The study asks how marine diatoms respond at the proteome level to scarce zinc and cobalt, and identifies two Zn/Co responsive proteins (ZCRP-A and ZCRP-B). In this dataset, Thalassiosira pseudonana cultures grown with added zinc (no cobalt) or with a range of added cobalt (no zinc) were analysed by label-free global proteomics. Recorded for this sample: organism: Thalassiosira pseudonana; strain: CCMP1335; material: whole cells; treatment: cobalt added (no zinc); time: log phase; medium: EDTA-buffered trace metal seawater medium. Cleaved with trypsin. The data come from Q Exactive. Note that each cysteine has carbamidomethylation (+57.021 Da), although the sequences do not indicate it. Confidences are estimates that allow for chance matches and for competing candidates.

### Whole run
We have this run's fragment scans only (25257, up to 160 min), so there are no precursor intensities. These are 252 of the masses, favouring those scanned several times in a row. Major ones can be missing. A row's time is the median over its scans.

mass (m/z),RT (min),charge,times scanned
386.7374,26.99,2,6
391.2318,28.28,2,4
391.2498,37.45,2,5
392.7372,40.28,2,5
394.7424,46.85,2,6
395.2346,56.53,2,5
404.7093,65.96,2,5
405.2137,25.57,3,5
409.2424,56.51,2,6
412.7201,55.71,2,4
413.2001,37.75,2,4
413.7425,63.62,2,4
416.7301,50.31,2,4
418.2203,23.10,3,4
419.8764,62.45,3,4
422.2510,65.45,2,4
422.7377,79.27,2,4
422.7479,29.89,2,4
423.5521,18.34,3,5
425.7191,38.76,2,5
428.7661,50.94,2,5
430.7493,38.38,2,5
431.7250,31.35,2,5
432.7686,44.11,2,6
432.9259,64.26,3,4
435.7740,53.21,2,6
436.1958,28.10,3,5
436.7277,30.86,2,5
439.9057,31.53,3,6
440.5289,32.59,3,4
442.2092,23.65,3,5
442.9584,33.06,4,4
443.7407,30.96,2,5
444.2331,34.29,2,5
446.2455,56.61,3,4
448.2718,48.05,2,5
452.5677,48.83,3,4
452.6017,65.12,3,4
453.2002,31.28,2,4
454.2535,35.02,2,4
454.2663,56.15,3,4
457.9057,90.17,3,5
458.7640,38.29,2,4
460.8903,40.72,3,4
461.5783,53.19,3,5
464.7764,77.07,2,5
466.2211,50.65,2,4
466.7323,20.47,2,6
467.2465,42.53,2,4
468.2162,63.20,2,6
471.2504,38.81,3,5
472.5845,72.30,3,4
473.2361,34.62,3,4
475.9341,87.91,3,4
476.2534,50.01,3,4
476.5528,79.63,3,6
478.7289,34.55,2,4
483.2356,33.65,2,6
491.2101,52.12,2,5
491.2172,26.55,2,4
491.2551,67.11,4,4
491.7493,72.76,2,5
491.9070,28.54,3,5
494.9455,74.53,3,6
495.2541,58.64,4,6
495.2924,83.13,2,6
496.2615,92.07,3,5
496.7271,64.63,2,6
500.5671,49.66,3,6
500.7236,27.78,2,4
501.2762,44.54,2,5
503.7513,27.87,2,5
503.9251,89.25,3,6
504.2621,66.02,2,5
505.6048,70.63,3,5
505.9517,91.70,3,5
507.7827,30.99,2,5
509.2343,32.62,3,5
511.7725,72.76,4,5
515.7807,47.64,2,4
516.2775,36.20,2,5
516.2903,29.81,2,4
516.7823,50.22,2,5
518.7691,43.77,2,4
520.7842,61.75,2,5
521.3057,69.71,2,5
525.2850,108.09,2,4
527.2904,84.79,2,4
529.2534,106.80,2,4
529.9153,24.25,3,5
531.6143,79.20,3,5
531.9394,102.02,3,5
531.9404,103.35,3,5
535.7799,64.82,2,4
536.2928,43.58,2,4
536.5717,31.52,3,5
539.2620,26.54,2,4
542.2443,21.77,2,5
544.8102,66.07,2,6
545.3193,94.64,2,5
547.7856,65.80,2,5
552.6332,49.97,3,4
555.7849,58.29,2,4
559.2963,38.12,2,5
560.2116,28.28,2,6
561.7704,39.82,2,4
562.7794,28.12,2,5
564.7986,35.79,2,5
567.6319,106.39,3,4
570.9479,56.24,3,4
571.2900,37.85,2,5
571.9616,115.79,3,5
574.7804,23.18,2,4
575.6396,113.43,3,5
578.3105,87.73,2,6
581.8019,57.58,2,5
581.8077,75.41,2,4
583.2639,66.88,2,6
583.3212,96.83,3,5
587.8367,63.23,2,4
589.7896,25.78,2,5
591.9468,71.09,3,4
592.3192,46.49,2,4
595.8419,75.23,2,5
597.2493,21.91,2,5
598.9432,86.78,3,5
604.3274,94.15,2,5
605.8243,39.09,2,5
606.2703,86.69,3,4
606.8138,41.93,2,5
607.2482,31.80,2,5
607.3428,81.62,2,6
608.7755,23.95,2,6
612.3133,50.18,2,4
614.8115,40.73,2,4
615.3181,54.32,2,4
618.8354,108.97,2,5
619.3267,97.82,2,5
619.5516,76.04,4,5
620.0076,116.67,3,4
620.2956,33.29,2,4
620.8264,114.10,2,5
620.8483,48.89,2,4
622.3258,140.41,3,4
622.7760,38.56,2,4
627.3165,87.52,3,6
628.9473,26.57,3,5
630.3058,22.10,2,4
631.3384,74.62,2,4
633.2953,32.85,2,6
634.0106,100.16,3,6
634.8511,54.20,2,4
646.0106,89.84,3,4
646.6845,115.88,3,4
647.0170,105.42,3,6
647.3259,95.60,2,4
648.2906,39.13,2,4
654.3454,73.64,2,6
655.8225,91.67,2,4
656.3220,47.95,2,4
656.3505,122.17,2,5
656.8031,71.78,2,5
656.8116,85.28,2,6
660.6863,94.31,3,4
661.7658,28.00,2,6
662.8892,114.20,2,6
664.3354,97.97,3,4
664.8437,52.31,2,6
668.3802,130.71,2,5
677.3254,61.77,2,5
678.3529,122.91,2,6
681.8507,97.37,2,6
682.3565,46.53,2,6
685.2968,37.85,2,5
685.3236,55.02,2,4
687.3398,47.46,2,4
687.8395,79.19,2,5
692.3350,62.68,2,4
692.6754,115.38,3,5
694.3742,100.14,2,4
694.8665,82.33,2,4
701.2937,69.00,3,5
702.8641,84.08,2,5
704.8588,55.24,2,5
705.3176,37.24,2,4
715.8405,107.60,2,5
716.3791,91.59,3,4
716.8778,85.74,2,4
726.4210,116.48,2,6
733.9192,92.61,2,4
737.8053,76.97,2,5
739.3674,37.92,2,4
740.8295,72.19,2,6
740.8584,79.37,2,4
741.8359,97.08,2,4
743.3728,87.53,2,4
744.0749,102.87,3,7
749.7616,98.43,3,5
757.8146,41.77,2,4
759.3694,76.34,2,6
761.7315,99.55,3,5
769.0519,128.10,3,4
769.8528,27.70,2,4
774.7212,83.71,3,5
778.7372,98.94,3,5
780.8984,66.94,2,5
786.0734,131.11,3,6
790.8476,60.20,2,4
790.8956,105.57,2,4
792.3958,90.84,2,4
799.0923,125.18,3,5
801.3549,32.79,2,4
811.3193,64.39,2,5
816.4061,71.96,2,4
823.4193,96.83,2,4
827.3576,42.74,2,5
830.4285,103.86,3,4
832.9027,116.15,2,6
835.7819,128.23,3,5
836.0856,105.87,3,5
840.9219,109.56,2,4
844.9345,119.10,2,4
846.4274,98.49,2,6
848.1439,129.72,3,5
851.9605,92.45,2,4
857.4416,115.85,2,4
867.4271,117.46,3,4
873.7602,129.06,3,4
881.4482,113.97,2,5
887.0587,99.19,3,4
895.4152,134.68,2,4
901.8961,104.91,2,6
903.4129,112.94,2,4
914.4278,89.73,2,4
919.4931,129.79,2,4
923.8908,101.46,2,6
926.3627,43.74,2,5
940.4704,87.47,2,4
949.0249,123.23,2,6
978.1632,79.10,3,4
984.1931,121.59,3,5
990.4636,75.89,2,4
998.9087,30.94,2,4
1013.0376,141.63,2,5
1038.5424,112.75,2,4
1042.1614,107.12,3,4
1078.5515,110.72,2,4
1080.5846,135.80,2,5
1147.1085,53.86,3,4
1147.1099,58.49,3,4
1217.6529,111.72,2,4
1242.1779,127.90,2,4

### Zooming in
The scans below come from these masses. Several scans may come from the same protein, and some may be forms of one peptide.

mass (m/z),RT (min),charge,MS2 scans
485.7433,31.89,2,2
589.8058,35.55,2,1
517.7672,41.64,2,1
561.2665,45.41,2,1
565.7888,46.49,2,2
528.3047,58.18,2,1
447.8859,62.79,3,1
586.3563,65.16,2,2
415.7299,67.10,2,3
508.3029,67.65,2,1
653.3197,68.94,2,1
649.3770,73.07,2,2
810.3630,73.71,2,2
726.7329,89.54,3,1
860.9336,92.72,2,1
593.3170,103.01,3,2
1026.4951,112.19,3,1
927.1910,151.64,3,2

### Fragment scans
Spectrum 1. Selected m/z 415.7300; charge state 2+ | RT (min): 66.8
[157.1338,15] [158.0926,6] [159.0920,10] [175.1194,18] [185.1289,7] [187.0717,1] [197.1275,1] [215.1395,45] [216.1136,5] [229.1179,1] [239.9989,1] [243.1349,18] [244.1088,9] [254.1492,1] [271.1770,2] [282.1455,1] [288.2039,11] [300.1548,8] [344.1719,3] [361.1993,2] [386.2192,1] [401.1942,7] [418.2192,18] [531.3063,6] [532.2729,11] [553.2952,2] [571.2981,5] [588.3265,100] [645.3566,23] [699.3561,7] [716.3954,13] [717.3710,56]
Sequence: IEGLGWR
Est. probability: 0.99
Runners-up: none
Ion assignments: 158.0926: y(1)-NH3+; 159.0920: immonium W; 175.1194: y(1)+; 187.0717: int EG; 215.1395: a(2)+; 216.1136: int GW-CO; 243.1349: b(2)+; 244.1088: int GW; 282.1455: b(3)-H2O+; 300.1548: b(3)+; 344.1719: y(2)-NH3+; 361.1993: y(2)+; 401.1942: y(3)-NH3+; 418.2192: y(3)+; 531.3063: y(4)+; 571.2981: y(5)-NH3+; 588.3265: y(5)+; 699.3561: y(6)-H2O+; 717.3710: y(6)+

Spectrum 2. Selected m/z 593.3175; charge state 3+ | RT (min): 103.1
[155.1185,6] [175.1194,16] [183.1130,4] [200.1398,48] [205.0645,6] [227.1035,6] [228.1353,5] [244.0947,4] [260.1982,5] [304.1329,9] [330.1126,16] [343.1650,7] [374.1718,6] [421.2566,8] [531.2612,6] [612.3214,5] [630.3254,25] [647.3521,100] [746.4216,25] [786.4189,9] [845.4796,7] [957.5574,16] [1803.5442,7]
Sequence: QAM[Oxidation]LAVVGM[Oxidation]VVPEFVR
Est. probability: 0.99
Runners-up: none
Ion assignments: 175.1194: y(1)+; 205.0645: int GM[Oxidation]; 227.1035: int PE; 304.1329: int VGM[Oxidation]; 330.1126: b(3)-NH3+; 374.1718: int PEF; 421.2566: y(3)+; 531.2612: b(5)+; 612.3214: b(6)-H2O+; 630.3254: b(6)+; 647.3521: y(5)+; 746.4216: y(6)+; 786.4189: b(8)+

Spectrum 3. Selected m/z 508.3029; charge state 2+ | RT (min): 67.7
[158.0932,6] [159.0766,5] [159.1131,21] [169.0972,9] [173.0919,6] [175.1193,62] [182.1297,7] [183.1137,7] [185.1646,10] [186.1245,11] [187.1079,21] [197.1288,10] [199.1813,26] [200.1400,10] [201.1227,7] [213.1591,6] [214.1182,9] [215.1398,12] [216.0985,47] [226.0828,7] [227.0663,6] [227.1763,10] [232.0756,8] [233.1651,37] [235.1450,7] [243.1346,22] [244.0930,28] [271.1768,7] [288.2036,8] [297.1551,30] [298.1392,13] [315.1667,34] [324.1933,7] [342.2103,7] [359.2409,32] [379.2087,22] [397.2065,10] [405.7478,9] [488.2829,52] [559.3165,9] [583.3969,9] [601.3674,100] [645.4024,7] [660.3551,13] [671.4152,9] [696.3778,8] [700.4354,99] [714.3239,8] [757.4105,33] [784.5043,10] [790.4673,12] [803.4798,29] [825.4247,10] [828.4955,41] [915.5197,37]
Sequence: VSQVLEALR isolated at M+1
Est. probability: 0.99
Runners-up: none
Ion assignments: 158.0932: y(1)-NH3+; 159.1131: a(2)+; 169.0972: b(2)-H2O+; 175.1193: y(1)+; 185.1646: int VL-CO; 187.1079: b(2)+; 213.1591: int VL; 215.1398: int LE-CO; 216.0985: int SQ; 243.1346: int LE; 271.1768: y(2)-NH3+; 288.2036: y(2)+; 297.1551: b(3)-H2O+; 298.1392: b(3)-NH3+; 315.1667: b(3)+; 342.2103: y(3)-NH3+; 359.2409: y(3)+; 397.2065: b(4)-NH3+; 405.7478: y(7)-H2O++; 488.2829: y(4)+; 601.3674: y(5)+; 700.4354: y(6)+; 828.4955: y(7)+; 915.5197: y(8)+

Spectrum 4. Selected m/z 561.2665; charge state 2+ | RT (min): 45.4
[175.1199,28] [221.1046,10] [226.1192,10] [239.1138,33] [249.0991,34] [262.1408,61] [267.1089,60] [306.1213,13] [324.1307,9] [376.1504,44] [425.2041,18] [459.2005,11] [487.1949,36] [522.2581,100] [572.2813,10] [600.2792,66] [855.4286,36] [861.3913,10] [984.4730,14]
Sequence: HEGYLPYDK
Est. probability: 0.99
Runners-up: none
Ion assignments: 239.1138: a(2)+; 249.0991: b(2)-H2O+; 262.1408: y(2)+; 267.1089: b(2)+; 306.1213: b(3)-H2O+; 324.1307: b(3)+; 376.1504: int PYD; 425.2041: y(3)+; 459.2005: a(4)+; 487.1949: b(4)+; 522.2581: y(4)+; 572.2813: a(5)+; 600.2792: b(5)+; 855.4286: y(7)+; 984.4730: y(8)+

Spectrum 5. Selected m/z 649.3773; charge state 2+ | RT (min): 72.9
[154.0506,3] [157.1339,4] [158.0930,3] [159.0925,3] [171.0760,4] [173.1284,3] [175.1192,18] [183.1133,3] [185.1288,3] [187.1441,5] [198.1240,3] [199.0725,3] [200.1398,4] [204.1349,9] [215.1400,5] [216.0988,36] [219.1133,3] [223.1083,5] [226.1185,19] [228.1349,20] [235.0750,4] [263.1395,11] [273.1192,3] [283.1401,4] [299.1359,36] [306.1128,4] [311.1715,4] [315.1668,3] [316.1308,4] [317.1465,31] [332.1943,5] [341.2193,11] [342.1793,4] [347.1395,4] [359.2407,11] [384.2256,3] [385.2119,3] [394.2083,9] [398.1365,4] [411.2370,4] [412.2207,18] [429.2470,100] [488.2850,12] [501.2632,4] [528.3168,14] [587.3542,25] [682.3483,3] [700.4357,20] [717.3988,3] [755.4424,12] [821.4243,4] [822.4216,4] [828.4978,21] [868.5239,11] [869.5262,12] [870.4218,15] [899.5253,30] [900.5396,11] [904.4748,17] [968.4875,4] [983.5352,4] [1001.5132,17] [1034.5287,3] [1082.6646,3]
Sequence: TNTILNIVPQGK
Est. probability: 0.99
Runners-up: none
Ion assignments: 187.1441: int TI-CO; 198.1240: int PQ-CO; 199.0725: b(2)-NH3+; 200.1398: int LN-CO; 204.1349: y(2)+; 215.1400: int TI; 216.0988: b(2)+; 226.1185: int PQ; 228.1349: int LN; 283.1401: int PQG; 299.1359: b(3)-H2O+; 315.1668: y(3)-NH3+; 317.1465: b(3)+; 332.1943: y(3)+; 341.2193: int ILN; 411.2370: y(4)-H2O+; 412.2207: b(4)-H2O+; 429.2470: y(4)+; 528.3168: y(5)+; 755.4424: y(7)+; 868.5239: y(8)+; 1082.6646: y(10)+
Looks chimeric with: YSM[Oxidation]AQIVEAIR [z=2] - 175.1192: y(1)+; 359.2407: y(3)+; 398.1365: b(3)+; 488.2850: y(4)+; 587.3542: y(5)+; 700.4357: y(6)+; 828.4978: y(7)+

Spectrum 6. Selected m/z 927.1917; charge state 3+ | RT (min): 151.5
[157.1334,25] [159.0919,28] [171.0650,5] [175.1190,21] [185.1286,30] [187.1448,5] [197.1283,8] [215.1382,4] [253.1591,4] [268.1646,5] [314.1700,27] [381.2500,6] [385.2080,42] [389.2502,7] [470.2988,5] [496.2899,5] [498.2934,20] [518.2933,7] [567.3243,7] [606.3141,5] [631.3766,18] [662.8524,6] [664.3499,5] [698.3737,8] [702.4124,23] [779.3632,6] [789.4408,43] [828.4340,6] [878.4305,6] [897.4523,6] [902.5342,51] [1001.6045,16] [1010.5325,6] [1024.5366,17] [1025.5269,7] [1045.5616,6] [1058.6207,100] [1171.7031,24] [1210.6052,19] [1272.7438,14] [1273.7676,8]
Sequence: ALEAINTDPVWLALTLGVISALETLR
Est. probability: 0.99
Runners-up: none
Ion assignments: 157.1334: a(2)+; 159.0919: immonium W; 175.1190: y(1)+; 185.1286: b(2)+; 187.1448: int LT-CO; 197.1283: int PV; 215.1382: int LT; 314.1700: b(3)+; 385.2080: b(4)+; 389.2502: y(3)+; 470.2988: a(5)+; 496.2899: int PVWL; 498.2934: b(5)+; 518.2933: y(4)+; 631.3766: y(5)+; 702.4124: y(6)+; 789.4408: y(7)+; 902.5342: y(8)+; 1001.6045: y(9)+; 1024.5366: b(10)+; 1058.6207: y(10)+; 1171.7031: y(11)+; 1210.6052: b(11)+; 1272.7438: y(12)+

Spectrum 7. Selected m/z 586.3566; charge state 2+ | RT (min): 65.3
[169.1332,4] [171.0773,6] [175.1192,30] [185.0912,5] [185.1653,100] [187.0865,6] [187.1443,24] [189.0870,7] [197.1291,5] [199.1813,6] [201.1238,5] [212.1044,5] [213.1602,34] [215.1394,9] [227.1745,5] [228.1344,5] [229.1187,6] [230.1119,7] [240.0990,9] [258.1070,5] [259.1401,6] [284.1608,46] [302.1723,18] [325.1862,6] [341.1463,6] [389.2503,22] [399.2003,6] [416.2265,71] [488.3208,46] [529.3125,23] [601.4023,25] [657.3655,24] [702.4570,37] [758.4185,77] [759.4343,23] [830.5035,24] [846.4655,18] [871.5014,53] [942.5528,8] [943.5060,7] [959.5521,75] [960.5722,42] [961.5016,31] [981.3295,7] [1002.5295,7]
Sequence: LVEQTIVLTR
Est. probability: 0.99
Runners-up: none
Ion assignments: 175.1192: y(1)+; 185.1653: a(2)+; 187.1443: int TI-CO; 197.1291: int TI-H2O; 201.1238: int VE-CO; 212.1044: int QT-H2O; 213.1602: b(2)+; 215.1394: int TI; 229.1187: int VE; 230.1119: int QT; 240.0990: int EQ-H2O; 258.1070: int EQ; 259.1401: y(2)-NH3+; 389.2503: y(3)+; 488.3208: y(4)+; 601.4023: y(5)+; 702.4570: y(6)+; 830.5035: y(7)+; 959.5521: y(8)+

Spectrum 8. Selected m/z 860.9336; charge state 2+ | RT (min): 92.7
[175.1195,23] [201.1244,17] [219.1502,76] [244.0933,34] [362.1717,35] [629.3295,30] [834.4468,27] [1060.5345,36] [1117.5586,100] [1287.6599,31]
Sequence: FVDAGLGPEGEWTTLK isolated at M+1
Est. probability: 0.90
Runners-up: none
Ion assignments: 219.1502: a(2)+; 244.0933: int DAG; 362.1717: b(3)+; 834.4468: y(7)+; 1060.5345: y(9)+; 1117.5586: y(10)+; 1287.6599: y(12)+

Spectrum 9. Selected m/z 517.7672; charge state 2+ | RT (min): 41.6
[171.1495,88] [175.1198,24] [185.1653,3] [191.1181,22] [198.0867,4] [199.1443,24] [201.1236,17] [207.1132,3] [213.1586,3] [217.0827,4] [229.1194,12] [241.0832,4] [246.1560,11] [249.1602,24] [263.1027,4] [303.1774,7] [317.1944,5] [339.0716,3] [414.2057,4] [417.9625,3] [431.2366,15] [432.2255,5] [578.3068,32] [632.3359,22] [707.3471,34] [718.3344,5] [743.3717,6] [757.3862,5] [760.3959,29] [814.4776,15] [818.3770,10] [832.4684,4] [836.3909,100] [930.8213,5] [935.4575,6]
Sequence: VVEEFNAAR
Est. probability: 0.99
Runners-up: none
Ion assignments: 171.1495: a(2)+; 175.1198: y(1)+; 199.1443: b(2)+; 201.1236: int VE-CO; 229.1194: int VE; 246.1560: y(2)+; 317.1944: y(3)+; 414.2057: y(4)-NH3+; 431.2366: y(4)+; 578.3068: y(5)+; 707.3471: y(6)+; 718.3344: b(6)+; 818.3770: y(7)-H2O+; 836.3909: y(7)+; 935.4575: y(8)+

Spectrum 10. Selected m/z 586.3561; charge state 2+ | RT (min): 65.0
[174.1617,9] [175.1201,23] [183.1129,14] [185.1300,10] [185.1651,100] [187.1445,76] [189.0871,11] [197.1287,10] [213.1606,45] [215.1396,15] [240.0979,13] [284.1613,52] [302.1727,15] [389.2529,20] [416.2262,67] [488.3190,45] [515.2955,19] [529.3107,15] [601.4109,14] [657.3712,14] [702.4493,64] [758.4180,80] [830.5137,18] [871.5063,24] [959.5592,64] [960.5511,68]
The same precursor as scan 7 and at about the same time. The peaks in common include scan 7's b(2)+, y(1)+, y(3)+, y(4)+, y(5)+, y(6)+, y(7)+ and y(8)+.
Sequence: LVEQTIVLTR
Est. probability: 0.99
Runners-up: none
Ion assignments: 175.1201: y(1)+; 185.1651: a(2)+; 187.1445: int TI-CO; 197.1287: int TI-H2O; 213.1606: b(2)+; 215.1396: int TI; 389.2529: y(3)+; 488.3190: y(4)+; 601.4109: y(5)+; 702.4493: y(6)+; 830.5137: y(7)+; 959.5592: y(8)+

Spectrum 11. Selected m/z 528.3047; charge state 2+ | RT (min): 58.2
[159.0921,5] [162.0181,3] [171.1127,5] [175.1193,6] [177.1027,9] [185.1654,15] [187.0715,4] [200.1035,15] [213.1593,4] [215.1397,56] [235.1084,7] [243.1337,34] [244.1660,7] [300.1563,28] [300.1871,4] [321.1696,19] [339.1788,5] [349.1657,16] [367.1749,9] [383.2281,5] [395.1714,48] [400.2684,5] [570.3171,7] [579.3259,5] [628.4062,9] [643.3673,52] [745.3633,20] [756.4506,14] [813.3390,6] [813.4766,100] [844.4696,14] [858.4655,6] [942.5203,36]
Compared with scan 1, the neutral mass is about 225.15 Da heavier. Shared peaks include that scan's b(2)+ and b(3)+. Shifted by that mass: scan 1's y(1)+ to 400.2684 (y(3)+ here), y(3)+ to 643.3673 (y(5)+ here), y(4)+ to 756.4506 (y(6)+ here), y(5)+ to 813.4766 (y(7)+ here), y(6)+ to 942.5203 (y(8)+ here).
Sequence: IEGLGWRPK
Est. probability: 0.99
Runners-up: none
Ion assignments: 159.0921: immonium W; 171.1127: int GL; 187.0715: int EG; 215.1397: a(2)+; 243.1337: b(2)+; 244.1660: y(2)+; 300.1563: b(3)+; 400.2684: y(3)+; 643.3673: y(5)+; 756.4506: y(6)+; 813.4766: y(7)+; 942.5203: y(8)+

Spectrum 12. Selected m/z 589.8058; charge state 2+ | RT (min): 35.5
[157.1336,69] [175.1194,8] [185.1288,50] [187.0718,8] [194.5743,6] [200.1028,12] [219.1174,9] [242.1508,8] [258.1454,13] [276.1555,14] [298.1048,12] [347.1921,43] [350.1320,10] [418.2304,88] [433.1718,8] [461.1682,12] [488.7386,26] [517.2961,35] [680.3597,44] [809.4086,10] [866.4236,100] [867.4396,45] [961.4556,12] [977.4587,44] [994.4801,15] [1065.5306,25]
Sequence: LAQGEYVAAEK
Est. probability: 0.99
Runners-up: none
Ion assignments: 157.1336: a(2)+; 185.1288: b(2)+; 187.0718: int GE; 200.1028: int AQ; 242.1508: int VAA; 258.1454: y(2)-H2O+; 276.1555: y(2)+; 347.1921: y(3)+; 350.1320: int GEY; 418.2304: y(4)+; 488.7386: y(9)-H2O++; 517.2961: y(5)+; 680.3597: y(6)+; 809.4086: y(7)+; 866.4236: y(8)+; 977.4587: y(9)-NH3+; 994.4801: y(9)+; 1065.5306: y(10)+

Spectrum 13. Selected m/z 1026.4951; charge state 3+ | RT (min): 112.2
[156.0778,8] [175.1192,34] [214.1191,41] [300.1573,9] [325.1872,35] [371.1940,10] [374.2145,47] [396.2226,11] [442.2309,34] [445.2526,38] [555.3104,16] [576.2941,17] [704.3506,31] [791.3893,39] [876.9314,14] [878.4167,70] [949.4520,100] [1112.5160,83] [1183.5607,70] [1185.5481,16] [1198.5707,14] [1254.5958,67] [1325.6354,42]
Sequence: AAAIDINNTGPGDFPLNAAAAYASSQMAAQR
Est. probability: 0.99
Runners-up: none
Ion assignments: 175.1192: y(1)+; 214.1191: b(3)+; 300.1573: int AID; 325.1872: int PLN; 371.1940: int AAID; 374.2145: y(3)+; 396.2226: int PLNA; 442.2309: b(5)+; 445.2526: y(4)+; 555.3104: b(6)+; 576.2941: y(5)+; 704.3506: y(6)+; 791.3893: y(7)+; 878.4167: y(8)+; 949.4520: y(9)+; 1112.5160: y(10)+; 1183.5607: y(11)+; 1254.5958: y(12)+; 1325.6354: y(13)+

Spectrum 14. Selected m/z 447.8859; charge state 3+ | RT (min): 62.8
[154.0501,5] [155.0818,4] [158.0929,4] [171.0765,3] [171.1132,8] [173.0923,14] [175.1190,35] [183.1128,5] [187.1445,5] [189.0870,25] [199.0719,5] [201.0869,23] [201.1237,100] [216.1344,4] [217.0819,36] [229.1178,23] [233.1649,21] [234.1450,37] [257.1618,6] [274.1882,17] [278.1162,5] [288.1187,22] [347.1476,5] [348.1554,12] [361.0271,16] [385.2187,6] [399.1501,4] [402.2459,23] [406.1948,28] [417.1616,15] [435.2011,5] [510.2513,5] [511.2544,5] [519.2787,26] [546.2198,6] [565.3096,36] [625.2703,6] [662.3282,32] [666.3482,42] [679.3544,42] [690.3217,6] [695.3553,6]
Sequence: SEAEFVNYQVR
Est. probability: 0.99
Runners-up: none
Ion assignments: 158.0929: y(1)-NH3+; 173.0923: int EA-CO; 175.1190: y(1)+; 189.0870: a(2)+; 199.0719: b(2)-H2O+; 201.0869: int EA; 217.0819: b(2)+; 257.1618: y(2)-NH3+; 274.1882: y(2)+; 278.1162: int NY; 288.1187: b(3)+; 348.1554: int AEF; 385.2187: y(3)-NH3+; 399.1501: b(4)-H2O+; 402.2459: y(3)+; 417.1616: b(4)+; 546.2198: b(5)-H2O+; 565.3096: y(4)+; 662.3282: y(5)-NH3+; 679.3544: y(5)+

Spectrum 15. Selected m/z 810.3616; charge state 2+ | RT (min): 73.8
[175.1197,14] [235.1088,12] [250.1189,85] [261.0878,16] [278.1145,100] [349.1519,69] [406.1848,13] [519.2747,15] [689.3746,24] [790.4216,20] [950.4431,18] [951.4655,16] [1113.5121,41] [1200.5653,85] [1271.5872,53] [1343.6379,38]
Sequence: NYAASYCTGLLCAR
Est. probability: 0.90
Runners-up: none
Ion assignments: 175.1197: y(1)+; 235.1088: int YA; 250.1189: a(2)+; 261.0878: b(2)-NH3+; 278.1145: b(2)+; 349.1519: b(3)+; 406.1848: y(3)+; 519.2747: y(4)+; 689.3746: y(6)+; 790.4216: y(7)+; 950.4431: y(8)+; 1113.5121: y(9)+; 1200.5653: y(10)+; 1271.5872: y(11)+

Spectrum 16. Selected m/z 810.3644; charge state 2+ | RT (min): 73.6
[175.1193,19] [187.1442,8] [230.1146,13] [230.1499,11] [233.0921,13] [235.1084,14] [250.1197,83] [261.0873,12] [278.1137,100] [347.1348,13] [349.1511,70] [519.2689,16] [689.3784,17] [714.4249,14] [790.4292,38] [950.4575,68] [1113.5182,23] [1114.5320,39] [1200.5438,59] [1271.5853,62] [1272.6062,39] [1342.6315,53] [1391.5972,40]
Same precursor as scan 15 and at about the same time. The peaks in common include that scan's y(1)+, y(4)+, y(6)+, y(7)+, y(8)+, y(9)+, y(10)+ and y(11)+.
Sequence: NYAASYCTGLLCAR
Est. probability: 0.90
Runners-up: none
Ion assignments: 175.1193: y(1)+; 230.1146: int AAS; 235.1084: int YA; 250.1197: a(2)+; 261.0873: b(2)-NH3+; 278.1137: b(2)+; 349.1511: b(3)+; 519.2689: y(4)+; 689.3784: y(6)+; 790.4292: y(7)+; 950.4575: y(8)+; 1113.5182: y(9)+; 1200.5438: y(10)+; 1271.5853: y(11)+; 1342.6315: y(12)+

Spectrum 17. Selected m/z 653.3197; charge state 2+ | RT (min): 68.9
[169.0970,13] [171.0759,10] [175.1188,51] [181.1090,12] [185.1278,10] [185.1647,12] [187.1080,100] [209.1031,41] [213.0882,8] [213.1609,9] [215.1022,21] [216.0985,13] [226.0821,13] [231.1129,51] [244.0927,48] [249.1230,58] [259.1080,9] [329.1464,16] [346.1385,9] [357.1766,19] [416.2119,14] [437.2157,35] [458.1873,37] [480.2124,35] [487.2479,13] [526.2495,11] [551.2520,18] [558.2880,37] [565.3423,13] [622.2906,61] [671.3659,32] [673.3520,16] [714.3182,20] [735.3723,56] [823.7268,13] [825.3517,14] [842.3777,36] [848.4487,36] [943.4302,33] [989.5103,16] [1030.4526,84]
Sequence: DVNELLAAGM[Oxidation]EK
Est. probability: 0.99
Runners-up: none
Ion assignments: 187.1080: a(2)+; 215.1022: b(2)+; 329.1464: b(3)+; 357.1766: int NEL; 416.2119: y(8)-NH3++; 458.1873: b(4)+; 480.2124: y(4)+; 487.2479: y(5)-CH4SO+; 551.2520: y(5)+; 558.2880: y(6)-CH4SO+; 622.2906: y(6)+; 735.3723: y(7)+; 848.4487: y(8)+
Looks chimeric with: EFSTQNYFDR [z=2] - 175.1188: y(1)+; 437.2157: y(3)+; 714.3182: y(5)+; 842.3777: y(6)+; 943.4302: y(7)+

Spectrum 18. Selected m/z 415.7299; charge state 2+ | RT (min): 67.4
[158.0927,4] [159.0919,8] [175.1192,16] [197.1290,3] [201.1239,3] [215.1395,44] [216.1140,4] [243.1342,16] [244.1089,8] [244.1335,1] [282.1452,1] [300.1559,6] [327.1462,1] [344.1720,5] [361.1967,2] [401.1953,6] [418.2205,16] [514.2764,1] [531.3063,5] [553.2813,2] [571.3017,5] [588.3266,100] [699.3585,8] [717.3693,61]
Same precursor as scan 1. Recurring here: scan 1's b(2)+, b(3)+, y(1)+, y(2)+, y(3)+, y(4)+, y(5)+ and y(6)+.
Sequence: IEGLGWR
Est. probability: 0.99
Runners-up: none
Ion assignments: 158.0927: y(1)-NH3+; 159.0919: immonium W; 175.1192: y(1)+; 215.1395: a(2)+; 216.1140: int GW-CO; 243.1342: b(2)+; 244.1089: int GW; 282.1452: b(3)-H2O+; 300.1559: b(3)+; 344.1720: y(2)-NH3+; 361.1967: y(2)+; 401.1953: y(3)-NH3+; 418.2205: y(3)+; 514.2764: y(4)-NH3+; 531.3063: y(4)+; 571.3017: y(5)-NH3+; 588.3266: y(5)+; 699.3585: y(6)-H2O+; 717.3693: y(6)+

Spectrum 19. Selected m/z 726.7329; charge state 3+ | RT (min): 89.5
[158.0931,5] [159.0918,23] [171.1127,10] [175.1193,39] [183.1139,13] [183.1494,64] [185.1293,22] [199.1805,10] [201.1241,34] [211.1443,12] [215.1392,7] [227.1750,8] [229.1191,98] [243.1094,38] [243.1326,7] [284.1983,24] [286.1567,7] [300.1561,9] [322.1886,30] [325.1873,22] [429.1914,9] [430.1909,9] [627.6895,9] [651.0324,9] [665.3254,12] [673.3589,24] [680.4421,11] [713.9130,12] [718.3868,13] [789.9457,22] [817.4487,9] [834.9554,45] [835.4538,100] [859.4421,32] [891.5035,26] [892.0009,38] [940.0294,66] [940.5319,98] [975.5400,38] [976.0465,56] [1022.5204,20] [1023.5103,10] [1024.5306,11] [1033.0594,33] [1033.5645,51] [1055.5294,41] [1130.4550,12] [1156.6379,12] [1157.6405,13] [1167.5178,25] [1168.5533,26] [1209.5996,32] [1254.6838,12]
Sequence: IDAPINELRPIEVGTSQGLR
Est. probability: 0.90
Runners-up: none
Ion assignments: 158.0931: y(1)-NH3+; 175.1193: y(1)+; 201.1241: a(2)+; 229.1191: b(2)+; 300.1561: b(3)+; 325.1873: int PIN; 718.3868: y(7)+; 817.4487: y(8)+; 834.9554: y(15)++; 891.5035: y(16)++; 892.0009: y(16)++ iso1; 940.0294: y(17)++; 940.5319: y(17)++ iso1; 975.5400: y(18)++; 976.0465: y(18)++ iso1; 1033.0594: y(19)++; 1033.5645: y(19)++ iso1; 1156.6379: y(11)+; 1157.6405: y(11)+ iso1

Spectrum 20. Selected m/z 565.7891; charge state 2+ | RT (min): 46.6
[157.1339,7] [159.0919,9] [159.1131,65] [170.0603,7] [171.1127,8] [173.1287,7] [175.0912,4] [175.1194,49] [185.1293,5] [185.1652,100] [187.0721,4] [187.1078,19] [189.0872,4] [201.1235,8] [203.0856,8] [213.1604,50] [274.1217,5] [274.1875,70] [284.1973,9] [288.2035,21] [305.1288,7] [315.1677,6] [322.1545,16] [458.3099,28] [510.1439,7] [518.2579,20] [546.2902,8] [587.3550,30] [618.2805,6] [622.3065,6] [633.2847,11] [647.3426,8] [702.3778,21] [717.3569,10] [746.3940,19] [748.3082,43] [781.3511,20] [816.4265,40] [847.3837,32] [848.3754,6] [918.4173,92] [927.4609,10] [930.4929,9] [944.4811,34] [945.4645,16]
Sequence: LVAVDDEDVR
Est. probability: 0.99
Runners-up: none
Ion assignments: 171.1127: int VA; 175.1194: y(1)+; 185.1652: a(2)+; 213.1604: b(2)+; 274.1875: y(2)+; 284.1973: b(3)+; 518.2579: y(4)+; 633.2847: y(5)+; 748.3082: y(6)+; 847.3837: y(7)+; 918.4173: y(8)+

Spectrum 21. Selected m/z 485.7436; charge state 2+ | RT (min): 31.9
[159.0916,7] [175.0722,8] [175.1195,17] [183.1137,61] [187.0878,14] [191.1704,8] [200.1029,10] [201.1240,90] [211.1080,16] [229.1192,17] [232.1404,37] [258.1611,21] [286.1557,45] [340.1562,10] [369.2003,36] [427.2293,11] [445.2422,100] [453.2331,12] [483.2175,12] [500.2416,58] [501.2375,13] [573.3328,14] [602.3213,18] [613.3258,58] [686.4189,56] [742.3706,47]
Sequence: EVEIMHGR
Est. probability: 0.99
Runners-up: none
Ion assignments: 175.1195: y(1)+; 201.1240: a(2)+; 211.1080: b(2)-H2O+; 229.1192: b(2)+; 232.1404: y(2)+; 369.2003: y(3)+; 453.2331: b(4)-H2O+; 483.2175: y(4)-NH3+; 500.2416: y(4)+; 613.3258: y(5)+; 742.3706: y(6)+

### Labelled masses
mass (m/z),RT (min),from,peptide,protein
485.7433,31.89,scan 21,EVEIMHGR,Fucoxanthin chlorophyll a/c protein-LI818 clade (B5YLU3)
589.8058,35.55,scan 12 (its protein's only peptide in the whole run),LAQGEYVAAEK,lacsA (rests on one peptide)
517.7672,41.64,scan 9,VVEEFNAAR,Probable glactonolatone dehydrogenase (B8BYV8)
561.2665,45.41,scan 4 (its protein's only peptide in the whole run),HEGYLPYDK,ER lumen protein retaining receptor (B8C3M7) (rests on one peptide)
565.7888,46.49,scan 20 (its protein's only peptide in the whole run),LVAVDDEDVR,PDZ domain-containing protein (B8LCL8) (rests on one peptide)
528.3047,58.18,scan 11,IEGLGWRPK,Fucoxanthin chlorophyll a/c protein-LI818 clade (B5YLU3)
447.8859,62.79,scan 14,SEAEFVNYQVR,Fucoxanthin chlorophyll a/c protein-LI818 clade (B5YLU3)
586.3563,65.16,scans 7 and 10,LVEQTIVLTR,Probable glactonolatone dehydrogenase (B8BYV8)
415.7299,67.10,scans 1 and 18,IEGLGWR,Fucoxanthin chlorophyll a/c protein-LI818 clade (B5YLU3)
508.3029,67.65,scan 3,VSQVLEALR isolated at M+1,Probable glactonolatone dehydrogenase (B8BYV8)
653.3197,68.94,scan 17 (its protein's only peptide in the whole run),DVNELLAAGM[Oxidation]EK,Uncharacterized protein (B8C7F9) (rests on one peptide)
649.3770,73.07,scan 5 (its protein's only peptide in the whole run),TNTILNIVPQGK,Band 7 domain-containing protein (A0A7S3Q0A2) (rests on one peptide)
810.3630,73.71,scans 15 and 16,NYAASYCTGLLCAR,RL5
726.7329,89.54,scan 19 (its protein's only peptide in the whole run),IDAPINELRPIEVGTSQGLR,PDZ domain-containing protein (B8C7K8) (rests on one peptide)
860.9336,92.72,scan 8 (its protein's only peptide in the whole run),FVDAGLGPEGEWTTLK isolated at M+1,Uncharacterized protein (B8CB02) (rests on one peptide)
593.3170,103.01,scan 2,QAM[Oxidation]LAVVGM[Oxidation]VVPEFVR,lhcA
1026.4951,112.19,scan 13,AAAIDINNTGPGDFPLNAAAAYASSQMAAQR,Uncharacterized protein (B8CAG8)
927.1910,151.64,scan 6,ALEAINTDPVWLALTLGVISALETLR,Fucoxanthin chlorophyll a/c protein-LI818 clade (B5YLU3)

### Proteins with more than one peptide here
- Scans 1, 6, 11, 14, 18 and 21: 5 peptides of Fucoxanthin chlorophyll a/c protein-LI818 clade (Lhcx6_1, B5YLU3, Thalassiosira pseudonana). These scans cover residues 64-71, 103-128 and 142-161 of its 199 residues.
- Scans 3, 7, 9 and 10: 3 peptides of Probable glactonolatone dehydrogenase (THAPSDRAFT_268544, B8BYV8, Thalassiosira pseudonana). These scans cover residues 178-186, 276-285 and 589-597 of its 618 residues.